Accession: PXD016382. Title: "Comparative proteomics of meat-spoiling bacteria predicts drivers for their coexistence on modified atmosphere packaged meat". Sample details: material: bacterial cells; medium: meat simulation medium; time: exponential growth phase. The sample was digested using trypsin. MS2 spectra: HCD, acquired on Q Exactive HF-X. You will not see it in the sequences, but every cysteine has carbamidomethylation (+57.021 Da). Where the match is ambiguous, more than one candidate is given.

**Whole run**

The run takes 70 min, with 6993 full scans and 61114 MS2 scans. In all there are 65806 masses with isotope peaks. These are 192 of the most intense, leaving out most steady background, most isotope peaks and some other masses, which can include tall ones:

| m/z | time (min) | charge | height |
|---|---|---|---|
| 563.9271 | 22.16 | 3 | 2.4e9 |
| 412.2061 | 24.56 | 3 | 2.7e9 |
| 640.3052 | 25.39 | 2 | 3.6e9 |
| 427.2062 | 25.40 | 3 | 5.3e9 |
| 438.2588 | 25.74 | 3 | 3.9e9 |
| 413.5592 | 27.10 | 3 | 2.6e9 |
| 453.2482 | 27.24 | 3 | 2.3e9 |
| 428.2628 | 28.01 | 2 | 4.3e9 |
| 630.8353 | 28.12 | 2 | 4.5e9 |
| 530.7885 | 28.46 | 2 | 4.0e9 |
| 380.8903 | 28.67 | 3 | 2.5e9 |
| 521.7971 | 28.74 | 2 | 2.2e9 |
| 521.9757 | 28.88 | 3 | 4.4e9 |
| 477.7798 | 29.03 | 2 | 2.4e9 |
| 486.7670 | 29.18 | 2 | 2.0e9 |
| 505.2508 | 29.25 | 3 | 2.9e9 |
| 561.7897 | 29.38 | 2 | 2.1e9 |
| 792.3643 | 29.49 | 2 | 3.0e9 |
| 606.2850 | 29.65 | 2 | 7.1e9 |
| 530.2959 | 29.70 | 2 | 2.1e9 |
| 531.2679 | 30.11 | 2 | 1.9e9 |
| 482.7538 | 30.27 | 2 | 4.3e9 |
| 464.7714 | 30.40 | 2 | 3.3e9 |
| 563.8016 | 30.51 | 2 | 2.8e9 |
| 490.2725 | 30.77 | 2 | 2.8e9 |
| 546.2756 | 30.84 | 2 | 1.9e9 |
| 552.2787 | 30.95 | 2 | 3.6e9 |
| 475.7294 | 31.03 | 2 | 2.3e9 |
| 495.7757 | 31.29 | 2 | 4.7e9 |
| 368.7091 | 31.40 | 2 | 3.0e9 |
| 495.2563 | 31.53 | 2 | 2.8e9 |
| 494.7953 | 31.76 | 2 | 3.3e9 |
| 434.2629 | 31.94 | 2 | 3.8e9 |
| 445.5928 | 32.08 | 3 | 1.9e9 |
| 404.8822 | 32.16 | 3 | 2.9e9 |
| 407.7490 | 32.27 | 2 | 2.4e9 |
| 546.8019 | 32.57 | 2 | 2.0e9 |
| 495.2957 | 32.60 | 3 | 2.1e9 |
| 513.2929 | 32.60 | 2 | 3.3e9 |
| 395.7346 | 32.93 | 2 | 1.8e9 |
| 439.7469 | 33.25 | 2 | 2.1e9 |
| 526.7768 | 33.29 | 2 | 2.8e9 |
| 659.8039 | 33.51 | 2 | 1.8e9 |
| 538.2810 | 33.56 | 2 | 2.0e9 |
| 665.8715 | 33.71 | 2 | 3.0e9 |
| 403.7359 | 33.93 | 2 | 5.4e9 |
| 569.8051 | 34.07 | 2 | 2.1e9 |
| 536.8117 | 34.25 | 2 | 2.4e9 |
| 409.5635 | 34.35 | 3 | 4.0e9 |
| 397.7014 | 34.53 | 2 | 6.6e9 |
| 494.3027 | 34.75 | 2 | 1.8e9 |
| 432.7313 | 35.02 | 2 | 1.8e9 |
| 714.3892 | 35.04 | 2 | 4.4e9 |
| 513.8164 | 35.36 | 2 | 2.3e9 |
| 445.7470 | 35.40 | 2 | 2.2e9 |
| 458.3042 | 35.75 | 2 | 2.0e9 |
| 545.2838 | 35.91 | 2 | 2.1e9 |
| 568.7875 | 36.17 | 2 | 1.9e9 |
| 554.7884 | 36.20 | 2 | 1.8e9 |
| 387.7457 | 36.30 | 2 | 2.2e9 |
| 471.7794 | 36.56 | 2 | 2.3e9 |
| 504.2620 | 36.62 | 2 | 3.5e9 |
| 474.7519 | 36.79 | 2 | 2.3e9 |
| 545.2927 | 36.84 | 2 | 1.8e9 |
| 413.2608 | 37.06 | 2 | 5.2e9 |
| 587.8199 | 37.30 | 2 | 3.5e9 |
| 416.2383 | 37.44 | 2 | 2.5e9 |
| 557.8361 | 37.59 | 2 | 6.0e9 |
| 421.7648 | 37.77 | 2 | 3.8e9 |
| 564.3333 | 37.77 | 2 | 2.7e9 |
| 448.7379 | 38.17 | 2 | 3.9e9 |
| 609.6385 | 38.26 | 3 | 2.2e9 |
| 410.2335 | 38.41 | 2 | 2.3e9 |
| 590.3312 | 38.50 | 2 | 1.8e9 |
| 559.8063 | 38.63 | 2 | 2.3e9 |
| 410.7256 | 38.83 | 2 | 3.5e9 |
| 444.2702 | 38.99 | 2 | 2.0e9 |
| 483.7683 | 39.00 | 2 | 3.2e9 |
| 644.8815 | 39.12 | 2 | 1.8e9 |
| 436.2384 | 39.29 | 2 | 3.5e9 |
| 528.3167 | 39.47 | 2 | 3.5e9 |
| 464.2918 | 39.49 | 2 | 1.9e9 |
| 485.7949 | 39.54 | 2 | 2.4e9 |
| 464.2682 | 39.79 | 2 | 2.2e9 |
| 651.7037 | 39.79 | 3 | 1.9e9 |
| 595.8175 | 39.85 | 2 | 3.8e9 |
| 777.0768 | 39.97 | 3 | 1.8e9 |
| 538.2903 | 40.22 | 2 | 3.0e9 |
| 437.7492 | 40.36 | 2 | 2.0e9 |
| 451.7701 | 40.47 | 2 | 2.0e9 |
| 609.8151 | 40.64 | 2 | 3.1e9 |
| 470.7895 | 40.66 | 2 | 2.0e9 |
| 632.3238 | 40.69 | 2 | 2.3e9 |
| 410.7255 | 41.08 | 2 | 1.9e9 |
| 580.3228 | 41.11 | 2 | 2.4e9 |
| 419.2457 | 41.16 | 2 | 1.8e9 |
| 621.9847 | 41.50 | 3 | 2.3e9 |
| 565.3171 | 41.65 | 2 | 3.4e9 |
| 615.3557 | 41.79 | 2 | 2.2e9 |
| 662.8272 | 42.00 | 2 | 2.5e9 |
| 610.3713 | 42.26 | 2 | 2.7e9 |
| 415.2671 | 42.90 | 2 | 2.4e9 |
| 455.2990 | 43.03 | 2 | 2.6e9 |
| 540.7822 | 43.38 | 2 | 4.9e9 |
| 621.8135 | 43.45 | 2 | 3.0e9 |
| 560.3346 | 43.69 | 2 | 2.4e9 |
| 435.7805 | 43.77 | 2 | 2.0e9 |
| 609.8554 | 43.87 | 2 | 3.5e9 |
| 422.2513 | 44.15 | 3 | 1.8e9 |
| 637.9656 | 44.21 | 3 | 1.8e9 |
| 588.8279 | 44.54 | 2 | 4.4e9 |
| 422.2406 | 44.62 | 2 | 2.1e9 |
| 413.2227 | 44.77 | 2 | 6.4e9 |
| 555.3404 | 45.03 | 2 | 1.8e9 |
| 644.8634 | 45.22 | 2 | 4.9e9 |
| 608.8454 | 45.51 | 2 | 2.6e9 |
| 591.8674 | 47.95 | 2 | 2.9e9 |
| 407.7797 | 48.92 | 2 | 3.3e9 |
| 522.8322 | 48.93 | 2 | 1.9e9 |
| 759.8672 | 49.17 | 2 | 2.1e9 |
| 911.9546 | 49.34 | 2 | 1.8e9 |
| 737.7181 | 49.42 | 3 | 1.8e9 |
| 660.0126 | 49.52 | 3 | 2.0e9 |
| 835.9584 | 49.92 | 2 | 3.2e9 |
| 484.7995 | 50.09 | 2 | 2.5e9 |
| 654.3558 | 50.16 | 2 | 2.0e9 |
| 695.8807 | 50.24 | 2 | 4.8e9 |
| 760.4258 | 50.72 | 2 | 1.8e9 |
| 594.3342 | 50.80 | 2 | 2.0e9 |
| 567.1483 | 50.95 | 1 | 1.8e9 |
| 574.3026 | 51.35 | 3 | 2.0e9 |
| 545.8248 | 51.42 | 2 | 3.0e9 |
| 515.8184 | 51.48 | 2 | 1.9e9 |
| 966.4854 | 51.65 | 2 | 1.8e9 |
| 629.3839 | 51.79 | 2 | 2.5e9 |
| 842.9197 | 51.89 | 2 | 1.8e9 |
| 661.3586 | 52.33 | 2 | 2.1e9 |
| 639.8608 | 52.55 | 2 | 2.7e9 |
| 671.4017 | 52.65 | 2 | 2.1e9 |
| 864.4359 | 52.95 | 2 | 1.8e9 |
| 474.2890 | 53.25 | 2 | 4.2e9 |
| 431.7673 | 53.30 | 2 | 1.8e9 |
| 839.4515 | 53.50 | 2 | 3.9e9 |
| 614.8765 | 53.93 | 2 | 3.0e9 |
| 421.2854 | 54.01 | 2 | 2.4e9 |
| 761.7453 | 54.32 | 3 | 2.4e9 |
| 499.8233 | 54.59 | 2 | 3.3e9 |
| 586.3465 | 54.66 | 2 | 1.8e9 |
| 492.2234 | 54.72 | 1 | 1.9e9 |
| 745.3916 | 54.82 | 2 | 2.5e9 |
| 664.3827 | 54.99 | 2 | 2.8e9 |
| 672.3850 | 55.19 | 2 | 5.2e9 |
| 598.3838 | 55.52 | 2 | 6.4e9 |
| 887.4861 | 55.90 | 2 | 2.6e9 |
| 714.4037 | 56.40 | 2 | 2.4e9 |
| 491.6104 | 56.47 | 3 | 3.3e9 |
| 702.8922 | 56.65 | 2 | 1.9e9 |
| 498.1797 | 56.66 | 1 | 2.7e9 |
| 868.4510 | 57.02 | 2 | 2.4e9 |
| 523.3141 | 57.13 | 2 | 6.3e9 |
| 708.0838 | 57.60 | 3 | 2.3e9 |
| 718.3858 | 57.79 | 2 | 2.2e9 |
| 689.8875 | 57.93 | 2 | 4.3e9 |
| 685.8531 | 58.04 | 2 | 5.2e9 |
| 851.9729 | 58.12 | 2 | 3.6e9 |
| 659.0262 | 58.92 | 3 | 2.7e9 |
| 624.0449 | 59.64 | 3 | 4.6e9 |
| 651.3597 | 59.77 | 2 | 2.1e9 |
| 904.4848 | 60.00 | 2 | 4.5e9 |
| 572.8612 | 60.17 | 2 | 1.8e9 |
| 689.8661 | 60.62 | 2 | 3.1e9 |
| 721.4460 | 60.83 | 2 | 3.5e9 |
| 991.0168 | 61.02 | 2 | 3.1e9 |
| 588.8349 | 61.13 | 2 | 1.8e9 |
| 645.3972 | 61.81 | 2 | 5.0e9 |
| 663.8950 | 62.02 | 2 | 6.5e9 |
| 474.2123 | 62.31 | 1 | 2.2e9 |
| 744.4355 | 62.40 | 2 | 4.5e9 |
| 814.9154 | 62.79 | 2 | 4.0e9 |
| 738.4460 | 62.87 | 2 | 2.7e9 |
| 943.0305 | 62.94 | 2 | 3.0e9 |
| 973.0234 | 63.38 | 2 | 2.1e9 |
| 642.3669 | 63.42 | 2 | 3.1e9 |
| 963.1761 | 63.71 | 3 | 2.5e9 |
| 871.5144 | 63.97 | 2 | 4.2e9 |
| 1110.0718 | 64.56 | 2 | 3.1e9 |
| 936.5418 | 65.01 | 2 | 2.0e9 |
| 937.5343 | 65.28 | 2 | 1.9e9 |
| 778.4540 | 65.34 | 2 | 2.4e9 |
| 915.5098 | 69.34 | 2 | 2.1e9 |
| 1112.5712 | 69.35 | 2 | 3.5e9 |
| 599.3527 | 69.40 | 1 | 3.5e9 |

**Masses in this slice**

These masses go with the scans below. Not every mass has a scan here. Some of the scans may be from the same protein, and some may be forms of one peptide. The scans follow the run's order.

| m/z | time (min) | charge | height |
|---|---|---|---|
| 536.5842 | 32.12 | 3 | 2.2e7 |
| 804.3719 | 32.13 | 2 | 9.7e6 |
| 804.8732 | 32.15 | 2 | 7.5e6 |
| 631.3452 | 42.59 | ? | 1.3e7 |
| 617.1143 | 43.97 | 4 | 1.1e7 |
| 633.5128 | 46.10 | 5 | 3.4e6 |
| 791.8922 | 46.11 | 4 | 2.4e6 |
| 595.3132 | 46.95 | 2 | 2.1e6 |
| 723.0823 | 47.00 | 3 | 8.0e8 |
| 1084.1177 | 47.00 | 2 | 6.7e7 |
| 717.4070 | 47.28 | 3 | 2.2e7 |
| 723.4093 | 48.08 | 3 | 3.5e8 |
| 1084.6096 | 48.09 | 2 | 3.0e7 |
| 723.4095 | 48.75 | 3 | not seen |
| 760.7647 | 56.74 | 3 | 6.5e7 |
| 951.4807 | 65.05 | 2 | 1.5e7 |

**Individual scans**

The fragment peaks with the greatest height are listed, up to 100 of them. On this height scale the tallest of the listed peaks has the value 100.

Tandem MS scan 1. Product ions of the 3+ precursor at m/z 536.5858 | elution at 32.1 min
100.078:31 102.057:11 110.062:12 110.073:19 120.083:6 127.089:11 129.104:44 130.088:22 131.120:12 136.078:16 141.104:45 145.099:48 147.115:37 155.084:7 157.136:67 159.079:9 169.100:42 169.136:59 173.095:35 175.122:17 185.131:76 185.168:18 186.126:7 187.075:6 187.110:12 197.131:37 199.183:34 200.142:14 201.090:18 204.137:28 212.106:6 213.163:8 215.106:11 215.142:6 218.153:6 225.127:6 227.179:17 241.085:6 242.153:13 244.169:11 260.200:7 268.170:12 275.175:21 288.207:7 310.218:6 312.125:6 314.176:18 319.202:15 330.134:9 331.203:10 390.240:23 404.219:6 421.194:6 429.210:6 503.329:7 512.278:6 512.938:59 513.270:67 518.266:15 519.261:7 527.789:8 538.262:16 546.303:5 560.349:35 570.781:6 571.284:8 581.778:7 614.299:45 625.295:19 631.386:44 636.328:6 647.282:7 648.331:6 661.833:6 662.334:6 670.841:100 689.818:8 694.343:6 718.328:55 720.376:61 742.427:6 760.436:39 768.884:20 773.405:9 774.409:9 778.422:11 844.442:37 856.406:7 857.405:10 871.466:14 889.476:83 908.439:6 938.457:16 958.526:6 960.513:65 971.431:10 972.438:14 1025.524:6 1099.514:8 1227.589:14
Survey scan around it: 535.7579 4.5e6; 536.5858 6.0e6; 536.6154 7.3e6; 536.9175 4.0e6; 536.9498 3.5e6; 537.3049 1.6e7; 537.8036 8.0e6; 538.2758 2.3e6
Assignment: ATGESSHCFLNEAGK - very high, 99%
Protein: Acyl-CoA thioester hydrolase (CKN69_08600, A0A5F0ME77)
Interpreted peaks: y1 (147.115), y2 (204.137), y3 (275.175), y4 (404.219), y5 (518.266), y7 (778.422), y8 (938.457), y9²⁺ (538.262), y10²⁺ (581.778), y11²⁺ (625.295), y12²⁺ (689.818), y13²⁺ (718.328), b2 (173.095), y1-H2O (129.104), y1-NH3 (130.088), y2-H2O (186.126), y2-NH3 (187.110), b2-H2O (155.084), b3-H2O (212.106), a2 (145.099), imm E (102.057), imm H (110.073), imm F (120.083)

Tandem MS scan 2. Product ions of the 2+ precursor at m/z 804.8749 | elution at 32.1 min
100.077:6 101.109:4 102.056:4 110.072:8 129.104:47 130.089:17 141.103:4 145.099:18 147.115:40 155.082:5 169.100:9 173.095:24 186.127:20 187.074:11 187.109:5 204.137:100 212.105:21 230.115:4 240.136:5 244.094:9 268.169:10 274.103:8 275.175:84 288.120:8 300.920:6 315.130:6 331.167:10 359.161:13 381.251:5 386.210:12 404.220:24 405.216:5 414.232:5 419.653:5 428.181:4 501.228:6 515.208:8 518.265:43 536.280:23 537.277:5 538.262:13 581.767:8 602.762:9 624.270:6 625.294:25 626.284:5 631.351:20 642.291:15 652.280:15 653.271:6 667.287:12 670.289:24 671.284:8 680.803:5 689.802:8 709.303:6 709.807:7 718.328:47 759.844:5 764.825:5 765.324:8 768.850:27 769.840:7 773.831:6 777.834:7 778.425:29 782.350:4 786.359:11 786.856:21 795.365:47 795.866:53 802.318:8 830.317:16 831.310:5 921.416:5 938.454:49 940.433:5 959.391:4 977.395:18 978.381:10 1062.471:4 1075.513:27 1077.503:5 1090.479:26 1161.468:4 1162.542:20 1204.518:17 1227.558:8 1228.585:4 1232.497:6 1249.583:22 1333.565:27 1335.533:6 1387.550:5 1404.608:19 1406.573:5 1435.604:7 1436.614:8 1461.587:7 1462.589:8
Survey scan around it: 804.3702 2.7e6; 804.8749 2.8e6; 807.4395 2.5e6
Assignment: ATGESSHCFLNEAGK at M+1 - very high, 99%
Protein: Acyl-CoA thioester hydrolase (CKN69_08600, A0A5F0ME77)
Interpreted peaks: y1 (147.115), y2 (204.137), y3 (275.175), y4 (404.220), y5 (518.265), y6 (631.351), y7 (778.425), y8 (938.454), y9 (1075.513), y9²⁺ (538.262), y10 (1162.542), y11 (1249.583), y11²⁺ (625.294), y13²⁺ (718.328), y14²⁺ (768.850), b2 (173.095), b3 (230.115), b4 (359.161), b7 (670.289), b8 (830.317), b9 (977.395), b10 (1090.479), b11 (1204.518), b11²⁺ (602.762), b12 (1333.565), b12²⁺ (667.287), b13 (1404.608), y1-H2O (129.104), y1-NH3 (130.089), y2-H2O (186.127), y2-NH3 (187.109), y4-H2O (386.210), y13-NH3²⁺ (709.807), y14-H2O²⁺ (759.844), b2-H2O (155.082), b3-H2O (212.105), b5-H2O (428.181), b7-H2O (652.280), b9-H2O (959.391), a2 (145.099), a4 (331.167), a7 (642.291), parent-H2O²⁺ (795.365), parent-NH3²⁺ (795.866), int(GE) (187.074), imm K (101.109), imm E (102.056), imm H (110.072)

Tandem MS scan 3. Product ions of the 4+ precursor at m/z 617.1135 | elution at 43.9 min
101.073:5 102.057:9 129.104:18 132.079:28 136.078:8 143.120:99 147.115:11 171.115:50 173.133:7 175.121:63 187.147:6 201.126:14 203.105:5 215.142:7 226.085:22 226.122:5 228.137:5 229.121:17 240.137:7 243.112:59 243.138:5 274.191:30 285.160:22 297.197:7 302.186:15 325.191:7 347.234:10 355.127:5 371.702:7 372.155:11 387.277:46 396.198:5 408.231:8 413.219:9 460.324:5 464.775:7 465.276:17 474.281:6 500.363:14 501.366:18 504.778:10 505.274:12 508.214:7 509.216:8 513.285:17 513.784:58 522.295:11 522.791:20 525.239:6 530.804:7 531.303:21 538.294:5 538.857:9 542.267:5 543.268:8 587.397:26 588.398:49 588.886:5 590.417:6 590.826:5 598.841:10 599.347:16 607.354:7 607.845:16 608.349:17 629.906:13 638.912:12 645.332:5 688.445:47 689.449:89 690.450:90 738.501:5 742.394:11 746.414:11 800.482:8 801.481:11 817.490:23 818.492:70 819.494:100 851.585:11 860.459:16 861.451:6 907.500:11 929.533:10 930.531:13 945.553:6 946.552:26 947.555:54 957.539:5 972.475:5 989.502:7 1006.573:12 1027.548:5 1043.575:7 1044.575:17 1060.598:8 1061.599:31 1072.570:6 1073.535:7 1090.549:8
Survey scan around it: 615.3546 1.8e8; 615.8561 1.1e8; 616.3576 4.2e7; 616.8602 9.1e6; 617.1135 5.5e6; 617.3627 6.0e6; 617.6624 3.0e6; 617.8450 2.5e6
Assignment: IGKKPITIPAGVTVTENGNDITVK - high, 90%
Protein: Large ribosomal subunit protein uL6 (rplF, A0A2R7ZUG4)
Interpreted peaks: y1 (147.115), y3 (347.234), y4 (460.324), y7 (746.414), y8 (860.459), y9 (989.502), y10 (1090.549), b2 (171.115), b7 (738.501), b8 (851.585), b11²⁺ (538.857), b13²⁺ (638.912), b14²⁺ (688.445), y1-H2O (129.104), y9-NH3 (972.475), y10-NH3 (1073.535), b13-H2O²⁺ (629.906), a2 (143.120), imm E (102.057)

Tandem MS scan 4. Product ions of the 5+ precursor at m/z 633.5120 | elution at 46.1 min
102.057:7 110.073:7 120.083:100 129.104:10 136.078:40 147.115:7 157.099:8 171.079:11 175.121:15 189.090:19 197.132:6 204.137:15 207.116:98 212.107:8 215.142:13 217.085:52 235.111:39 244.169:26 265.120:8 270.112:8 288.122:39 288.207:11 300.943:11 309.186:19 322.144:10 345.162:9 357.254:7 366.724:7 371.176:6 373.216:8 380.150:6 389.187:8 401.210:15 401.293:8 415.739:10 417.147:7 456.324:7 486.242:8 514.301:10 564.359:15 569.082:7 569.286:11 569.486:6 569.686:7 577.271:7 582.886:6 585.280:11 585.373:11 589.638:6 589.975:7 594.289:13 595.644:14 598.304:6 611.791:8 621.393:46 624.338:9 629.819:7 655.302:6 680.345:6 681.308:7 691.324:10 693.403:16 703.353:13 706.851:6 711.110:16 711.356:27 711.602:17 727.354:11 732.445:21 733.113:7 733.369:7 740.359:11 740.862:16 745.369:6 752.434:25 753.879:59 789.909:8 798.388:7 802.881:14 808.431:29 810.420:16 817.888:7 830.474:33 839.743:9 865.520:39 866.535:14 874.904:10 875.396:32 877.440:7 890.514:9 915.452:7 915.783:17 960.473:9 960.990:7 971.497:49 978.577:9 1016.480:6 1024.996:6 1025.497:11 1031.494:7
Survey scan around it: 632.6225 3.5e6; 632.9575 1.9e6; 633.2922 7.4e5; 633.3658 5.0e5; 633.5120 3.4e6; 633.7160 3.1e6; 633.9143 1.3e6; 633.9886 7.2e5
Assignment: SFSPNITMHVEGNEITFTRPNEDKENR at M+1 - moderate, 65%; or SFSPN[+0.9840]ITMHVEGNEITFTRPNEDKENR - very low, 30%
Either deamidation, or the instrument picked a heavier isotope.
Protein: Large ribosomal subunit protein uL6 (rplF, A0A2R7ZUG4)
Interpreted peaks (best match): y1 (175.121), y10²⁺ (629.819), y11²⁺ (703.353), y12²⁺ (753.879), y13²⁺ (810.420), y16²⁺ (960.473), y17²⁺ (1024.996), y21³⁺ (839.743), y22³⁺ (877.440), y23³⁺ (915.452), y24⁵⁺ (569.082), b2 (235.111), b3 (322.144), b24³⁺ (915.783), y12-NH3²⁺ (745.369), y17-NH3²⁺ (1016.480), a2 (207.116), imm E (102.057), imm H (110.073), imm F (120.083), y24⁵⁺ iso1 (569.286), y24⁵⁺ iso2 (569.486), y24⁵⁺ iso3 (569.686), y17²⁺ iso1 (1025.497)

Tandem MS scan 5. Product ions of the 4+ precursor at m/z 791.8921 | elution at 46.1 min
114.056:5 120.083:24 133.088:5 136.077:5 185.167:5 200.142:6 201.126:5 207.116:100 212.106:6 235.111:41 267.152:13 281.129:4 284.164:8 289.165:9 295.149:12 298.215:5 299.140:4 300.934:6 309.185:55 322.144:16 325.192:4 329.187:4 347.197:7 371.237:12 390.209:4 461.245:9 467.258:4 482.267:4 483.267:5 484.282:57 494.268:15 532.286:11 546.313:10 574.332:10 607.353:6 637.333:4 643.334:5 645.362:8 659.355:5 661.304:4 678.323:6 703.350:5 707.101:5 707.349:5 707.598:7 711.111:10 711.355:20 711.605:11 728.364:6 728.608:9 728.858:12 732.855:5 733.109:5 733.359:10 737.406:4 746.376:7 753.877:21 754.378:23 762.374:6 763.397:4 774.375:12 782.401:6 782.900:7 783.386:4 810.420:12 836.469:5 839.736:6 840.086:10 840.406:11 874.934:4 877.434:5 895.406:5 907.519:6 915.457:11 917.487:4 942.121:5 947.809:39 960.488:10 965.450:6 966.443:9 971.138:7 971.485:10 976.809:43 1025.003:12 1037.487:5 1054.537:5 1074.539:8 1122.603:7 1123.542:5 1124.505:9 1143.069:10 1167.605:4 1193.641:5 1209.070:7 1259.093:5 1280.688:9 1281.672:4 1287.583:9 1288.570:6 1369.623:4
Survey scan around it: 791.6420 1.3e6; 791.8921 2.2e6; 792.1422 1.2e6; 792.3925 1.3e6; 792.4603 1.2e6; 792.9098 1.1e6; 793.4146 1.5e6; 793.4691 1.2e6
Assignment: SFSPNITMHVEGNEITFTRPNEDKENR at M+2 - high, 95%
Protein: Large ribosomal subunit protein uL6 (rplF, A0A2R7ZUG4)
Interpreted peaks: y2 (289.165), y4 (546.313), y11²⁺ (703.350), y12²⁺ (753.877), y13²⁺ (810.420), y14²⁺ (874.934), y16²⁺ (960.488), y17²⁺ (1025.003), y18²⁺ (1074.539), y19²⁺ (1143.069), y19³⁺ (762.374), y21²⁺ (1259.093), y21³⁺ (839.736), y22³⁺ (877.434), y23³⁺ (915.457), y24³⁺ (947.809), y25³⁺ (976.809), b2 (235.111), b3 (322.144), y5-H2O (643.334), a2 (207.116), int(SPN-H2O) (281.129), int(SPN) (299.140), int(PNI) (325.192), int(NIT) (329.187), imm F (120.083), y12²⁺ iso1 (754.378)

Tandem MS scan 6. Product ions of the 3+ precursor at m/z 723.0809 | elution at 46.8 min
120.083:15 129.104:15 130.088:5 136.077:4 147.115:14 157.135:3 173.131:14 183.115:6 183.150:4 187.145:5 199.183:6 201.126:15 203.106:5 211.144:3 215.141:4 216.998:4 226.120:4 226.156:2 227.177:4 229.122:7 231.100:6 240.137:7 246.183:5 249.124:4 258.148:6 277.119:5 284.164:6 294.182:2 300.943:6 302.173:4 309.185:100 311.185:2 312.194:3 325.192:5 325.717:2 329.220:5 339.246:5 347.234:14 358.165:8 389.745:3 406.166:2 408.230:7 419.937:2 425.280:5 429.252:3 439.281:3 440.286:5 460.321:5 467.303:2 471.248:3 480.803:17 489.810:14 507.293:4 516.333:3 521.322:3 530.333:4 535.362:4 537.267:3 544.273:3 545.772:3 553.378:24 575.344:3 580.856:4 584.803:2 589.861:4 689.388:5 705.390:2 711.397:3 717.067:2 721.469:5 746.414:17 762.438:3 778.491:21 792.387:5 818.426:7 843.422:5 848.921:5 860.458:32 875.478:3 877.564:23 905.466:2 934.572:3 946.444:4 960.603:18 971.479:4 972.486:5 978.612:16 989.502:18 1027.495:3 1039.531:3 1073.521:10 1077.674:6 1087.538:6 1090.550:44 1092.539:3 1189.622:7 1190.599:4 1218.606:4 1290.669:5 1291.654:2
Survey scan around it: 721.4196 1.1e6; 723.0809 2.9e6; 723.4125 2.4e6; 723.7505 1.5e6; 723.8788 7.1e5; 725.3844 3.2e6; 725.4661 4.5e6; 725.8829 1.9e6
Against scan 3, this peptide measures about 298.20 Da lighter. The peaks in common include that scan's y1, y3, y4, y7, y8, y9 and y10. Shifted by that mass, divided by the ion's charge: scan 3's b7 to 440.286 (b4 here), b8 to 553.378 (b5 here), b11²⁺ to 389.745 (b8²⁺ here), b13²⁺ to 489.810 (b10²⁺ here).
Assignment: KPITIPAGVTVTENGNDITVK - very high, 99%
Protein: Large ribosomal subunit protein uL6 (rplF, A0A2R7ZUG4)
Interpreted peaks: y1 (147.115), y2 (246.183), y3 (347.234), y4 (460.321), y5 (575.344), y6 (689.388), y7 (746.414), y8 (860.458), y9 (989.502), y10 (1090.550), y10²⁺ (545.772), y11 (1189.622), y12 (1290.669), b2 (226.156), b3 (339.246), b4 (440.286), b5 (553.378), b6²⁺ (325.717), b7 (721.469), b8 (778.491), b8²⁺ (389.745), b9 (877.564), b9²⁺ (439.281), b10 (978.612), b10²⁺ (489.810), b11 (1077.674), b12²⁺ (589.861), b14²⁺ (711.397), y1-H2O (129.104), y1-NH3 (130.088), y3-H2O (329.220), y8-NH3 (843.422), y9-H2O (971.479), y9-NH3 (972.486), y10-NH3 (1073.521), y10-NH3²⁺ (537.267), b5-H2O (535.362), b10-H2O (960.603), b10-H2O²⁺ (480.803), b11-H2O²⁺ (530.333), b12-H2O²⁺ (580.856), parent-H2O³⁺ (717.067), int(VT-CO) (173.131), int(VT-H2O) (183.115), int(PI-CO) (183.150), int(IT-CO) (187.145), int(VT) (201.126), int(TE-CO) (203.106), int(PI) (211.144), int(IT) (215.141), int(PAG) (226.120), int(DI) (229.122), int(TE) (231.100), int(GVT-H2O) (240.137), int(GVT) (258.148), int(TVT-H2O) (284.164), int(PIT-H2O) (294.182), int(TVT) (302.173), int(PIT) (312.194), int(PAGV) (325.192), int(PITI) (425.280)

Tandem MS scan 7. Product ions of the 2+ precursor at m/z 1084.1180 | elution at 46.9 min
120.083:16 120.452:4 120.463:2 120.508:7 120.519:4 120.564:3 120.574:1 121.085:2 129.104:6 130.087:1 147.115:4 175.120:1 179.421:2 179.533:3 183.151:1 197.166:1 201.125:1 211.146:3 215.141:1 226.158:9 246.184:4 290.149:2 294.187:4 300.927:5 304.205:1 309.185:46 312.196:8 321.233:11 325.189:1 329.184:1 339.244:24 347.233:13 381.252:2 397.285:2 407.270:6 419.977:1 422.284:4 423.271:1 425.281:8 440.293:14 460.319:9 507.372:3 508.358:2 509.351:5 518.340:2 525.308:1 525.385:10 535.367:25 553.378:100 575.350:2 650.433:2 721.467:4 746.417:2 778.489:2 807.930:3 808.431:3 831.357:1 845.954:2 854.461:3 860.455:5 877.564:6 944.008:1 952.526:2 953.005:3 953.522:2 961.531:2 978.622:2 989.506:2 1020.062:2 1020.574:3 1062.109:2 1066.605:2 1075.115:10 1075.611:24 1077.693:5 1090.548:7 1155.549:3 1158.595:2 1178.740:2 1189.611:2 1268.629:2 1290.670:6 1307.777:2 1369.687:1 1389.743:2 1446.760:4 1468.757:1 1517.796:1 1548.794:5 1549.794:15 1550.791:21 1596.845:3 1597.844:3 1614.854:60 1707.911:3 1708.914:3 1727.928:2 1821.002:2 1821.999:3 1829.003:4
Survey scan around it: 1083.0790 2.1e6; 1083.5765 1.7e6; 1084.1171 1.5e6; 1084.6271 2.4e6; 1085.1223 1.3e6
Same neutral mass as scan 6, at another charge and at about the same time. The peaks in common include scan 6's y4, y5, y7, y8, y9, y10, y11 and y12.
Assignment: KPITIPAGVTVTENGNDITVK - very high, 99%
Protein: Large ribosomal subunit protein uL6 (rplF, A0A2R7ZUG4)
Interpreted peaks: y1 (147.115), y2 (246.184), y3 (347.233), y4 (460.319), y5 (575.350), y7 (746.417), y8 (860.455), y9 (989.506), y10 (1090.548), y11 (1189.611), y12 (1290.670), y13 (1389.743), y14 (1446.760), y15 (1517.796), y16 (1614.854), y16²⁺ (807.930), y17 (1727.928), y18 (1829.003), y20²⁺ (1020.062), b2 (226.158), b3 (339.244), b4 (440.293), b5 (553.378), b6 (650.433), b7 (721.467), b8 (778.489), b9 (877.564), b10 (978.622), b11 (1077.693), b12 (1178.740), b13 (1307.777), b17 (1707.911), b17²⁺ (854.461), b18 (1821.002), b19²⁺ (961.531), y1-H2O (129.104), y1-NH3 (130.087), y16-H2O (1596.845), y16-NH3 (1597.844), b3-H2O (321.233), b4-H2O (422.284), b4-NH3 (423.271), b5-H2O (535.367), b17-NH3²⁺ (845.954), b19-H2O²⁺ (952.526), b19-NH3²⁺ (953.005), a5 (525.385), parent-H2O²⁺ (1075.115), parent-NH3²⁺ (1075.611), int(PI-CO) (183.151), int(VT) (201.125), int(PI) (211.146), int(IT) (215.141), int(PIT-H2O) (294.187), int(PIT) (312.196), int(PAGV) (325.189), int(AGVT) (329.184), int(PITI) (425.281), int(PAGVTV) (525.308), y16²⁺ iso1 (808.431), b17 iso1 (1708.914), b18 iso1 (1821.999)

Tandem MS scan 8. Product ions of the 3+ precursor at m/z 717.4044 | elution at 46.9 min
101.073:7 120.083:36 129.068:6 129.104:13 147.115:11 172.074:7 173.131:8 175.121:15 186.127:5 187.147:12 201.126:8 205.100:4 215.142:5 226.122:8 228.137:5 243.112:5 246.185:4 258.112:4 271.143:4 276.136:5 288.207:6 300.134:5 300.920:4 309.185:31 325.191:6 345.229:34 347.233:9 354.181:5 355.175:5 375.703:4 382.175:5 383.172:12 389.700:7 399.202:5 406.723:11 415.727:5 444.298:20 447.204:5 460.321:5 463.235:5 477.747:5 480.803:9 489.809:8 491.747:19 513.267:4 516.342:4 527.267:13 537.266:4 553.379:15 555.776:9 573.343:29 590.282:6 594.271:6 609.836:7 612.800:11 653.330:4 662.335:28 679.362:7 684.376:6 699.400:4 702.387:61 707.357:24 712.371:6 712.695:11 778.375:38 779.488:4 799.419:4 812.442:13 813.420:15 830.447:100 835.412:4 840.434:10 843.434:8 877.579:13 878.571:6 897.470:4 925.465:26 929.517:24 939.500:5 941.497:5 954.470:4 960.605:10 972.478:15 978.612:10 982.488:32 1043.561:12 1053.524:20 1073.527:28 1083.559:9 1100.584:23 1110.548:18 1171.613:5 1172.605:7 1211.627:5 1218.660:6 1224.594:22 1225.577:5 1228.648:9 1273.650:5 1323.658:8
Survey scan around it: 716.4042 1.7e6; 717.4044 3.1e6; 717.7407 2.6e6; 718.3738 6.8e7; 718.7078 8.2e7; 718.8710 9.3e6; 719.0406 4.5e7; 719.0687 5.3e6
Against scan 6, this peptide measures about 17.03 Da lighter. Recurring here: that scan's b5, b10, b10²⁺, y1, y2, y3 and y4. Shifted by that mass, divided by the ion's charge: that scan's y8 to 843.434, y9 to 972.478, y10 to 1073.527, y10²⁺ to 537.266, y11 to 1172.605.
Assignment: KPITIPAGVTVTENGN[-17.0265]DITVK - low, 50%; or KPITIPAGVTVTEN[-17.0265]GNDITVK - very low, 20%
Too few site-determining ions to place the modification firmly.
Protein: Large ribosomal subunit protein uL6 (rplF, A0A2R7ZUG4), if the peptide is right
Interpreted peaks (best match): y1 (147.115), y2 (246.185), y3 (347.233), y4 (460.321), y8 (843.434), y9 (972.478), y10 (1073.527), y10²⁺ (537.266), y11 (1172.605), y12 (1273.650), y16²⁺ (799.419), b5 (553.379), b10 (978.612), b10²⁺ (489.809), y1-H2O (129.104), y9-H2O (954.470), b10-H2O (960.605), b10-H2O²⁺ (480.803)

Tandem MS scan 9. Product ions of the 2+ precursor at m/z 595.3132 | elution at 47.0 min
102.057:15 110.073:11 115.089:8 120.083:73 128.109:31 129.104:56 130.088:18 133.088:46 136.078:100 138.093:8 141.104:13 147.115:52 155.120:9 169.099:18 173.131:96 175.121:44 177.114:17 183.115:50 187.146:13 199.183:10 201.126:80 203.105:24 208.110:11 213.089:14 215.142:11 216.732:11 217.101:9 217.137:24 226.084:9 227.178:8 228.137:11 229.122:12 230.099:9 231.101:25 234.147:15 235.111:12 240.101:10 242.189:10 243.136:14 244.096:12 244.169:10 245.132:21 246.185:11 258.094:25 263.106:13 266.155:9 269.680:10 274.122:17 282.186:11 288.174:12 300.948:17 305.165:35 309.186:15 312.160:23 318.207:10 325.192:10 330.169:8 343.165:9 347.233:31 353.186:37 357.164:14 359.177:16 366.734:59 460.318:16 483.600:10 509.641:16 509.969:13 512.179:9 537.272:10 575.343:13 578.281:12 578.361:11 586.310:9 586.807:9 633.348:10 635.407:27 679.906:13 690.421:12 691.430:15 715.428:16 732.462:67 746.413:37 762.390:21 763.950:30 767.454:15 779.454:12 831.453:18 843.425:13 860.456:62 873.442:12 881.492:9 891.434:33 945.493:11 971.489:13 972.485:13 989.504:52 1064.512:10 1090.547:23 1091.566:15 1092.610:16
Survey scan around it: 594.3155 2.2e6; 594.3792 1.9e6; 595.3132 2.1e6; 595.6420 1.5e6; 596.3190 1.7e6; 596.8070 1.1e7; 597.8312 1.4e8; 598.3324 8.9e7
Relative to scan 6, this peptide measures about 977.61 Da lighter. The peaks in common include that scan's y2, y3, y4, y5, y7, y8, y9 and y10.
Assignment: VTENGNDITVK - very high, 99%
Protein: Large ribosomal subunit protein uL6 (rplF, A0A2R7ZUG4)
Interpreted peaks: y1 (147.115), y2 (246.185), y3 (347.233), y4 (460.318), y5 (575.343), y5²⁺ (288.174), y7 (746.413), y8 (860.456), y9 (989.504), y10 (1090.547), b2 (201.126), b3 (330.169), y1-H2O (129.104), y1-NH3 (130.088), y8-NH3 (843.425), y9-H2O (971.489), y9-NH3 (972.485), y10-NH3²⁺ (537.272), b2-H2O (183.115), b3-H2O (312.160), a2 (173.131), parent-H2O²⁺ (586.310), parent-NH3²⁺ (586.807), int(NDI) (343.165), imm E (102.057)

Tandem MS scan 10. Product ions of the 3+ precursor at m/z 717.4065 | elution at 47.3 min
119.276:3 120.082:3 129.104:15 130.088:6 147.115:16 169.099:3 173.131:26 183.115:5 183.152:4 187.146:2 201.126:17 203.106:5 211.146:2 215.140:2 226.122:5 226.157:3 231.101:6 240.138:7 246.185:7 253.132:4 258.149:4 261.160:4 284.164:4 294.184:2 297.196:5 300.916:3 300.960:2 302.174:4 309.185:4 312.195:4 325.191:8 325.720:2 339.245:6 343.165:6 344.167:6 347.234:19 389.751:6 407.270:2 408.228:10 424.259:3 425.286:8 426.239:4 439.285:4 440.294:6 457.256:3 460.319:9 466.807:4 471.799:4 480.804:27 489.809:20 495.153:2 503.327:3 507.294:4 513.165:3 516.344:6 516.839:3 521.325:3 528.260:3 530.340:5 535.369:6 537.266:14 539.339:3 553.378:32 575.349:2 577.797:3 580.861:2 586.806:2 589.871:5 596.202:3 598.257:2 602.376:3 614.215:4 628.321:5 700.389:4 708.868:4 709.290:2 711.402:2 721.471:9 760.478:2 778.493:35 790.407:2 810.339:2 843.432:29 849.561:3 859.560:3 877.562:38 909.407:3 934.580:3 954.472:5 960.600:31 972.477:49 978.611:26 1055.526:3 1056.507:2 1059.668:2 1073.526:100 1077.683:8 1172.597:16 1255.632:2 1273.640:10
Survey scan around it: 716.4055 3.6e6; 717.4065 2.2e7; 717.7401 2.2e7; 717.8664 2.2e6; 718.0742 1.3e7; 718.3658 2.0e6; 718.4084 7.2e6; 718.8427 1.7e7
Assignment: KPITIPAGVTVTENGN[-17.0265]DITVK - low, 40%; or KPITIPAGVTVTEN[-17.0265]GNDITVK - very low, 30%
Too few site-determining ions to place the modification firmly.
Protein: Large ribosomal subunit protein uL6 (rplF, A0A2R7ZUG4), if the peptide is right
Interpreted peaks (best match): y1 (147.115), y2 (246.185), y3 (347.234), y4 (460.319), y5 (575.349), y8 (843.432), y9 (972.477), y10 (1073.526), y10²⁺ (537.266), y11 (1172.597), y11²⁺ (586.806), y12 (1273.640), b2 (226.157), b3 (339.245), b4 (440.294), b5 (553.378), b6²⁺ (325.720), b7 (721.471), b8 (778.493), b8²⁺ (389.751), b9 (877.562), b9²⁺ (439.285), b10 (978.611), b10²⁺ (489.809), b11 (1077.683), b11²⁺ (539.339), b12²⁺ (589.871), y1-H2O (129.104), y1-NH3 (130.088), y9-H2O (954.472), y10-NH3 (1056.507), y10-H2O²⁺ (528.260), y11-H2O²⁺ (577.797), y12-H2O (1255.632), y12-H2O²⁺ (628.321), y16-H2O²⁺ (790.407), b5-H2O (535.369), b8-H2O (760.478), b10-H2O (960.600), b10-H2O²⁺ (480.804), b11-H2O (1059.668), b11-H2O²⁺ (530.340), b12-H2O²⁺ (580.861), int(PA) (169.099), int(VT-CO) (173.131), int(VT-H2O) (183.115), int(PI-CO) (183.152), int(IT-CO) (187.146), int(VT) (201.126), int(TE-CO) (203.106), int(PI) (211.146), int(IT) (215.140), int(PAG) (226.122), int(TE) (231.101), int(GVT-H2O) (240.138), int(GVT) (258.149), int(TVT-H2O) (284.164), int(PIT-H2O) (294.184), int(TVT) (302.174), int(PIT) (312.195), int(PAGV) (325.191), int(PAGVT) (426.239)

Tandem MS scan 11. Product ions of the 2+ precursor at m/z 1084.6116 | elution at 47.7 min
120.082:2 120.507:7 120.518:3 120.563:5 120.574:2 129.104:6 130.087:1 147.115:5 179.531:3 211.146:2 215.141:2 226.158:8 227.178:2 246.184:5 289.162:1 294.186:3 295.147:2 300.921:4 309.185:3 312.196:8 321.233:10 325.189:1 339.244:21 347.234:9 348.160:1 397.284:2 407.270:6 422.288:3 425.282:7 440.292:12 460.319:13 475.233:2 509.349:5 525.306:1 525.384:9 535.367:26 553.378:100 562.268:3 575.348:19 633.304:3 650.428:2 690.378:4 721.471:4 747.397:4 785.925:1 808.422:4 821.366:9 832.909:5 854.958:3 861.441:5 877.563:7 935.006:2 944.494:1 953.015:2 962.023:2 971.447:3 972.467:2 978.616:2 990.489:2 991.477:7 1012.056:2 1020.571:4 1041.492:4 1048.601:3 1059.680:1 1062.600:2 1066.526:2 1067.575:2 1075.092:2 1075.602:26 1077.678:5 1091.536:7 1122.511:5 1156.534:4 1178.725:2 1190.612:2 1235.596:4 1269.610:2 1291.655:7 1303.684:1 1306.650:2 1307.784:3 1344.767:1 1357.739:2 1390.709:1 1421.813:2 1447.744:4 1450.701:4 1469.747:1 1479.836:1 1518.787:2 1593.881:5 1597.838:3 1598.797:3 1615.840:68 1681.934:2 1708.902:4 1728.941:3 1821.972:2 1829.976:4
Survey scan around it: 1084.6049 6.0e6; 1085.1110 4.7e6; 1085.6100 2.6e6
Relative to scan 7, the neutral mass is about 0.99 Da heavier. The peaks in common include that scan's b11, b12, b13, y1, y2, y3, y4 and y5. Moved by the same mass, divided by the ion's charge: that scan's b17 to 1708.902, b17²⁺ to 854.958, b18 to 1821.972, b19²⁺ to 962.023, y7 to 747.397.
Assignment: KPITIPAGVTVTENGN[+0.9840]DITVK - very high, 99%
Protein: Large ribosomal subunit protein uL6 (rplF, A0A2R7ZUG4)
Interpreted peaks: y1 (147.115), y2 (246.184), y3 (347.234), y4 (460.319), y5 (575.348), y6 (690.378), y7 (747.397), y8 (861.441), y9 (990.489), y10 (1091.536), y11 (1190.612), y12 (1291.655), y14 (1447.744), y15 (1518.787), y16 (1615.840), y16²⁺ (808.422), y18 (1829.976), b2 (226.158), b3 (339.244), b4 (440.292), b5 (553.378), b6 (650.428), b7 (721.471), b9 (877.563), b10 (978.616), b11 (1077.678), b12 (1178.725), b13 (1307.784), b14 (1421.813), b16 (1593.881), b17 (1708.902), b17²⁺ (854.958), b18 (1821.972), b19²⁺ (962.023), y1-H2O (129.104), y1-NH3 (130.087), y9-H2O (972.467), y16-H2O (1597.838), y16-NH3 (1598.797), y20-NH3²⁺ (1012.056), b3-H2O (321.233), b5-H2O (535.367), b11-H2O (1059.680), b19-H2O²⁺ (953.015), a5 (525.384), parent-H2O²⁺ (1075.602), int(PI) (211.146), int(IT) (215.141), int(PIT-H2O) (294.186), int(PIT) (312.196), int(PAGV) (325.189), int(PITI) (425.282), int(PAGVTV) (525.306)

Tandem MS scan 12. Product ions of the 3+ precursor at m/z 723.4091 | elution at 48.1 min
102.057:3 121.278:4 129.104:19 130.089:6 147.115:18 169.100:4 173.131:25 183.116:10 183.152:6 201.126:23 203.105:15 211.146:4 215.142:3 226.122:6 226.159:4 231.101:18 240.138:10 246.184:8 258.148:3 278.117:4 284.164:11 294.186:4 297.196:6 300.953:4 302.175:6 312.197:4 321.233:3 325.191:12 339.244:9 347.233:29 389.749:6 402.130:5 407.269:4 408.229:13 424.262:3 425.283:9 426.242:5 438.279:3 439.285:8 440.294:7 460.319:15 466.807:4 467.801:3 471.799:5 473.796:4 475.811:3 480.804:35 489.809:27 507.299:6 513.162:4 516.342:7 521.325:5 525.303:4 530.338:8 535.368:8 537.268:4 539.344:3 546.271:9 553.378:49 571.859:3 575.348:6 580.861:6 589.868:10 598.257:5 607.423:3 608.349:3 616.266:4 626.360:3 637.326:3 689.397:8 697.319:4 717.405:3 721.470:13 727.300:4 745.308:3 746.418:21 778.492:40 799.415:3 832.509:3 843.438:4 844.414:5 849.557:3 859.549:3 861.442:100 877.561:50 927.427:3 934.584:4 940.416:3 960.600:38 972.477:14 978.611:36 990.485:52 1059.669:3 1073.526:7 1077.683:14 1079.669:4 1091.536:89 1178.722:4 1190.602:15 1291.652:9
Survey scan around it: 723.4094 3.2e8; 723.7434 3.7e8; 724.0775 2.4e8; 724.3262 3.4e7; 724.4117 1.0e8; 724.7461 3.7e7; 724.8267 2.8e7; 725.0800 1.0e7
The same neutral mass as scan 11, in a different charge state and at about the same time. A modification may sit on another residue here, which would move the fragments between the two sites. The peaks in common include that scan's y3, y4, y5, y8, y9, y10, y11 and y12.
Assignment: KPITIPAGVTVTEN[+0.9840]GNDITVK - very high, 99%
Protein: Large ribosomal subunit protein uL6 (rplF, A0A2R7ZUG4)
Interpreted peaks: y1 (147.115), y2 (246.184), y3 (347.233), y4 (460.319), y5 (575.348), y6 (689.397), y7 (746.418), y8 (861.442), y9 (990.485), y10 (1091.536), y10²⁺ (546.271), y11 (1190.602), y12 (1291.652), b2 (226.159), b3 (339.244), b4 (440.294), b5 (553.378), b7 (721.470), b8 (778.492), b8²⁺ (389.749), b9 (877.561), b9²⁺ (439.285), b10 (978.611), b10²⁺ (489.809), b11 (1077.683), b11²⁺ (539.344), b12 (1178.722), b12²⁺ (589.868), y1-H2O (129.104), y1-NH3 (130.089), y8-H2O (843.438), y8-NH3 (844.414), y9-H2O (972.477), y10-H2O (1073.526), y10-H2O²⁺ (537.268), y12-H2O²⁺ (637.326), y16-H2O²⁺ (799.415), b3-H2O (321.233), b5-H2O (535.368), b9-H2O (859.549), b10-H2O (960.600), b10-H2O²⁺ (480.804), b11-H2O (1059.669), b11-H2O²⁺ (530.338), b12-H2O²⁺ (580.861), parent-H2O³⁺ (717.405), int(PA) (169.100), int(VT-CO) (173.131), int(VT-H2O) (183.116), int(PI-CO) (183.152), int(VT) (201.126), int(TE-CO) (203.105), int(PI) (211.146), int(IT) (215.142), int(PAG) (226.122), int(TE) (231.101), int(GVT-H2O) (240.138), int(GVT) (258.148), int(TVT-H2O) (284.164), int(PIT-H2O) (294.186), int(TVT) (302.175), int(PIT) (312.197), int(PAGV) (325.191), int(N[+0.9840]GND) (402.130), int(PITI) (425.283), int(PAGVT) (426.242), imm E (102.057)

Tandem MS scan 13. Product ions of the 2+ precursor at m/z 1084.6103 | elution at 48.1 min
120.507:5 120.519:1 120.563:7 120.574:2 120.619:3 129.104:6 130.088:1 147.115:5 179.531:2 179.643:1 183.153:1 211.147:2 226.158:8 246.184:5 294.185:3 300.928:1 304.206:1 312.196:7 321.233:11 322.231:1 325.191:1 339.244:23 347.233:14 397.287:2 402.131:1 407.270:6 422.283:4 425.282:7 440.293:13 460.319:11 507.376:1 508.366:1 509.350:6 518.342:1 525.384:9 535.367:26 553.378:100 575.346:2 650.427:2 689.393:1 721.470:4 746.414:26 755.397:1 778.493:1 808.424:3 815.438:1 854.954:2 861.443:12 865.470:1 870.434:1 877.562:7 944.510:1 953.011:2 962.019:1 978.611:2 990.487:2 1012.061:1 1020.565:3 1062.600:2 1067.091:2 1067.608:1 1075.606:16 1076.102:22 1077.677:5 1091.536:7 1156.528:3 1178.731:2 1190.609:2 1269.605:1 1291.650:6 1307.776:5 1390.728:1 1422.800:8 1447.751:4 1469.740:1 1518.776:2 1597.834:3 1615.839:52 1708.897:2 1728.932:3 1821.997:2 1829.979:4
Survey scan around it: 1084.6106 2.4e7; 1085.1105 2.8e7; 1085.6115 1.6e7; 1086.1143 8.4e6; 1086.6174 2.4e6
The same neutral mass as scan 12, at another charge and at about the same time. Recurring here: scan 12's y5, y6, y7, y8, y9, y10, y11 and y12.
Assignment: KPITIPAGVTVTEN[+0.9840]GNDITVK - very high, 99%
Protein: Large ribosomal subunit protein uL6 (rplF, A0A2R7ZUG4)
Interpreted peaks: y1 (147.115), y2 (246.184), y3 (347.233), y4 (460.319), y5 (575.346), y6 (689.393), y7 (746.414), y8 (861.443), y9 (990.487), y10 (1091.536), y11 (1190.609), y12 (1291.650), y13 (1390.728), y14 (1447.751), y15 (1518.776), y16 (1615.839), y16²⁺ (808.424), y17 (1728.932), y18 (1829.979), y20²⁺ (1020.565), b2 (226.158), b3 (339.244), b4 (440.293), b5 (553.378), b6 (650.427), b7 (721.470), b8 (778.493), b9 (877.562), b10 (978.611), b11 (1077.677), b12 (1178.731), b13 (1307.776), b14 (1422.800), b17 (1708.897), b17²⁺ (854.954), b18 (1821.997), b19²⁺ (962.019), y1-H2O (129.104), y1-NH3 (130.088), y16-H2O (1597.834), b3-H2O (321.233), b4-H2O (422.283), b5-H2O (535.367), b19-H2O²⁺ (953.011), a5 (525.384), parent-H2O²⁺ (1075.606), parent-NH3²⁺ (1076.102), int(PI-CO) (183.153), int(PI) (211.147), int(PIT-H2O) (294.185), int(PIT) (312.196), int(PAGV) (325.191), int(N[+0.9840]GND) (402.131), int(PITI) (425.282)

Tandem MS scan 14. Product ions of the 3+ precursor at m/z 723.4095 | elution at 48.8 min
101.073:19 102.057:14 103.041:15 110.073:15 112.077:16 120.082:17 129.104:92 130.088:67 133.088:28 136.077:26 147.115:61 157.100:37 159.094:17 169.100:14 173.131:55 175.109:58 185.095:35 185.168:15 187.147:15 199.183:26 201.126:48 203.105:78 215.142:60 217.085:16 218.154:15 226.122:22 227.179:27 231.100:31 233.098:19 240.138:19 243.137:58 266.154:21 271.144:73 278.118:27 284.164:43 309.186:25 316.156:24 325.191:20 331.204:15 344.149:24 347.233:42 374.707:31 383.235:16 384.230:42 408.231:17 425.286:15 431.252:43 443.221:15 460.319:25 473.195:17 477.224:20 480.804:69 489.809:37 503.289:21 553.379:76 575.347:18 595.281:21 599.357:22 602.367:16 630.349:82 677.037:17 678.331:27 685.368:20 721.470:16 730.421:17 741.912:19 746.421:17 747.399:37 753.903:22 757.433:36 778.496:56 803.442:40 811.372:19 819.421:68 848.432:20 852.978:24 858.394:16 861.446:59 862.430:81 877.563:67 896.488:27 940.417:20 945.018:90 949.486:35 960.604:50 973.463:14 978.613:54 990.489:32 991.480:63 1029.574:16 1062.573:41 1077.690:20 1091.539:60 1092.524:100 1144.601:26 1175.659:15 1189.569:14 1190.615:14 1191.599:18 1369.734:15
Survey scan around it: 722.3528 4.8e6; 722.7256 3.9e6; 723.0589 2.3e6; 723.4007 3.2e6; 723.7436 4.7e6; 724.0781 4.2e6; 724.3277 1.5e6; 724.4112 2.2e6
Same neutral mass as scan 13, at another charge. A modification may sit on another residue here, which would move the fragments between the two sites. Recurring here: scan 13's y1, y3, y4, y5, y8, y9, y10 and y11.
Assignment: KPITIPAGVTVTENGN[+0.9840]DITVK - moderate, 65%; or KPITIPAGVTVTEN[+0.9840]GNDITVK - very low, 30%
Too few site-determining ions to place the modification firmly.
Protein: Large ribosomal subunit protein uL6 (rplF, A0A2R7ZUG4)
Interpreted peaks (best match): y1 (147.115), y3 (347.233), y4 (460.319), y5 (575.347), y7 (747.399), y8 (861.446), y9 (990.489), y10 (1091.539), y11 (1190.615), b5 (553.379), b7 (721.470), b8 (778.496), b9 (877.563), b10 (978.613), b10²⁺ (489.809), b11 (1077.690), y1-H2O (129.104), y1-NH3 (130.088), y9-NH3 (973.463), b10-H2O (960.604), b10-H2O²⁺ (480.804), int(PAG) (226.122), int(PAGV) (325.191), int(N[+0.9840]DI) (344.149), int(TIPA) (383.235), imm E (102.057)

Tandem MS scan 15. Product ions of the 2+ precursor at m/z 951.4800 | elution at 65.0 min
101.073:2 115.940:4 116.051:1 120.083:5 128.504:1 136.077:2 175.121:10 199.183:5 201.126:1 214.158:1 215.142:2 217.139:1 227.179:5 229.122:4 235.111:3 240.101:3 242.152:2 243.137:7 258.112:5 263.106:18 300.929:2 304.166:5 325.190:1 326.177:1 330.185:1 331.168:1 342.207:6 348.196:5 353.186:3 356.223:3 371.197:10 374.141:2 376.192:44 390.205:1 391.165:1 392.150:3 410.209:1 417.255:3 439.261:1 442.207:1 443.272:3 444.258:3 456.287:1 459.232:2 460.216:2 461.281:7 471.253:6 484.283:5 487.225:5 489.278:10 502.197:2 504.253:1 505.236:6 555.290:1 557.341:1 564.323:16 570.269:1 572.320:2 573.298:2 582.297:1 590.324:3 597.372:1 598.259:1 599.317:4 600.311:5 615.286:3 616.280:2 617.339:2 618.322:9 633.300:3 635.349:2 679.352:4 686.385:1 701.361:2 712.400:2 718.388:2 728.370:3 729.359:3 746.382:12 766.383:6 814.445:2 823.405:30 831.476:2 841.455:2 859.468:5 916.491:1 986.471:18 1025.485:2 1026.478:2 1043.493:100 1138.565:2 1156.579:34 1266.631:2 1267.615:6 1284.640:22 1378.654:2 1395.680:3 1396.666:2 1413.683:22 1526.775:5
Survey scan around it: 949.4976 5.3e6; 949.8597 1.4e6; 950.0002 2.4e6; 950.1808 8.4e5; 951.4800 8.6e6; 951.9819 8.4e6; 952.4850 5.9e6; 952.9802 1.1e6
Assignment: FDLLEQIGYGSDFLER - very high, 99%
Protein: Acyl-CoA thioester hydrolase (CKN69_08600, A0A5F0ME77)
Interpreted peaks: y1 (175.121), y2 (304.166), y3 (417.255), y4 (564.323), y5 (679.352), y6 (766.383), y7 (823.405), y8 (986.471), y9 (1043.493), y10 (1156.579), y11 (1284.640), y12 (1413.683), y13 (1526.775), b2 (263.106), b3 (376.192), b4 (489.278), b5 (618.322), b6 (746.382), b7 (859.468), b8 (916.491), y9-H2O (1025.485), y10-H2O (1138.565), y11-H2O (1266.631), y11-NH3 (1267.615), y12-H2O (1395.680), y12-NH3 (1396.666), b5-H2O (600.311), b6-H2O (728.370), b6-NH3 (729.359), b7-H2O (841.455), a2 (235.111), a3 (348.196), a4 (461.281), a5 (590.324), a6 (718.388), a7 (831.476), int(LL-CO) (199.183), int(DL-CO) (201.126), int(QI-CO) (214.158), int(LE-CO) (215.142), int(LL) (227.179), int(DL) (229.122), int(EQ-H2O) (240.101), int(QI) (242.152), int(LE) (243.137), int(EQ) (258.112), int(DLL) (342.207), int(LEQ-H2O) (353.186), int(LLE) (356.223), int(LEQ) (371.197), int(FLE) (390.205), int(DLLE) (471.253), int(LLEQ) (484.283), int(DFLE) (505.236), imm Q (101.073), imm F (120.083), imm Y (136.077)

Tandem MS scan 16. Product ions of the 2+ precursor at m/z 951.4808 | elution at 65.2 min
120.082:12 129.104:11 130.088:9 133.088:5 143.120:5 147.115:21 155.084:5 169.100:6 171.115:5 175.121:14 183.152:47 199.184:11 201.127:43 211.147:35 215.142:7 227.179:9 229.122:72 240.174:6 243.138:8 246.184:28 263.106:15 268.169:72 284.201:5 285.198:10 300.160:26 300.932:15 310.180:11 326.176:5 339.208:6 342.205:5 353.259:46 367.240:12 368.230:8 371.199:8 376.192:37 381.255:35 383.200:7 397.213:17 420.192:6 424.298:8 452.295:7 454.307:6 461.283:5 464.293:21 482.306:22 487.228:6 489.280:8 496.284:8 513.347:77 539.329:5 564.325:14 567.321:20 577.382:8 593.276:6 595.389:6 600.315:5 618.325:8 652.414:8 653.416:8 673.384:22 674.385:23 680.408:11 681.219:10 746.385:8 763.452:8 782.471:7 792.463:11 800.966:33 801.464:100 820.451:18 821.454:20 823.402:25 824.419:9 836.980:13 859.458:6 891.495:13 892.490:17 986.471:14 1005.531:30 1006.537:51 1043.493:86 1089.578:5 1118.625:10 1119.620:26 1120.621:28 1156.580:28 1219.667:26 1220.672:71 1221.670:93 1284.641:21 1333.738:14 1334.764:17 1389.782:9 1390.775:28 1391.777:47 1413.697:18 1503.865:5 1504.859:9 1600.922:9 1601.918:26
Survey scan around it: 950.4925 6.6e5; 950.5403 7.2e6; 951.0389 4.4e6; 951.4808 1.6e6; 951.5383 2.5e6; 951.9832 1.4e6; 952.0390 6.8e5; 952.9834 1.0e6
Same precursor as scan 15 and at about the same time. The peaks in common include scan 15's b6, y1, y4, y7, y8, y9, y10 and y11.
Assignment: FDLLEQIGYGSDFLER - high, 90%
Protein: Acyl-CoA thioester hydrolase (CKN69_08600, A0A5F0ME77)
Interpreted peaks: y1 (175.121), y4 (564.325), y7 (823.402), y8 (986.471), y9 (1043.493), y10 (1156.580), y11 (1284.641), b2 (263.106), b3 (376.192), b4 (489.280), b5 (618.325), b6 (746.385), b5-H2O (600.315), a4 (461.283), imm F (120.082)

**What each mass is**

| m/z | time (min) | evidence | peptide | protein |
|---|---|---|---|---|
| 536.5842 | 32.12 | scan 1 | ATGESSHCFLNEAGK | Acyl-CoA thioester hydrolase (A0A5F0ME77) |
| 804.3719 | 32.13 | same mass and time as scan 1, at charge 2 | ATGESSHCFLNEAGK | Acyl-CoA thioester hydrolase (A0A5F0ME77) |
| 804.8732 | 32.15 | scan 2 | ATGESSHCFLNEAGK at M+1 | Acyl-CoA thioester hydrolase (A0A5F0ME77) |
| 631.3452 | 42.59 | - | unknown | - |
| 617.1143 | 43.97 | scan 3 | IGKKPITIPAGVTVTENGNDITVK | rplF |
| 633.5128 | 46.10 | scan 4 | SFSPNITMHVEGNEITFTRPNEDKENR at M+1 (uncertain) | rplF |
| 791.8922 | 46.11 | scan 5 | SFSPNITMHVEGNEITFTRPNEDKENR at M+2 | rplF |
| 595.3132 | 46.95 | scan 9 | VTENGNDITVK | rplF |
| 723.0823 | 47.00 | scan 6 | KPITIPAGVTVTENGNDITVK | rplF |
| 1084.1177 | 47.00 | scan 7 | KPITIPAGVTVTENGNDITVK | rplF |
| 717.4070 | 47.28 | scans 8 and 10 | KPITIPAGVTVTENGN[-17.0265]DITVK (uncertain) | rplF, if the peptide is right |
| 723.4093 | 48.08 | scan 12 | KPITIPAGVTVTEN[+0.9840]GNDITVK | rplF |
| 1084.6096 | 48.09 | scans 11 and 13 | KPITIPAGVTVTEN[+0.9840]GNDITVK | rplF |
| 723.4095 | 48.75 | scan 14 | KPITIPAGVTVTENGN[+0.9840]DITVK (site uncertain) | rplF |
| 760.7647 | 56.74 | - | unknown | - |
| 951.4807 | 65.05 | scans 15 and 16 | FDLLEQIGYGSDFLER | Acyl-CoA thioester hydrolase (A0A5F0ME77) |

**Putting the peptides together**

- Scans 1, 2, 15 and 16: 2 peptides of Acyl-CoA thioester hydrolase (CKN69_08600, A0A5F0ME77). These scans cover residues 35-50 and 104-118 of its 137 residues.
- Scans 3, 4, 5, 6, 7, 9, 11, 12, 13 and 14: 4 peptides of Large ribosomal subunit protein uL6 (rplF, A0A2R7ZUG4). These scans cover residues 4-27 and 36-62 of its 178 residues. Scans 8 and 10 may belong here too.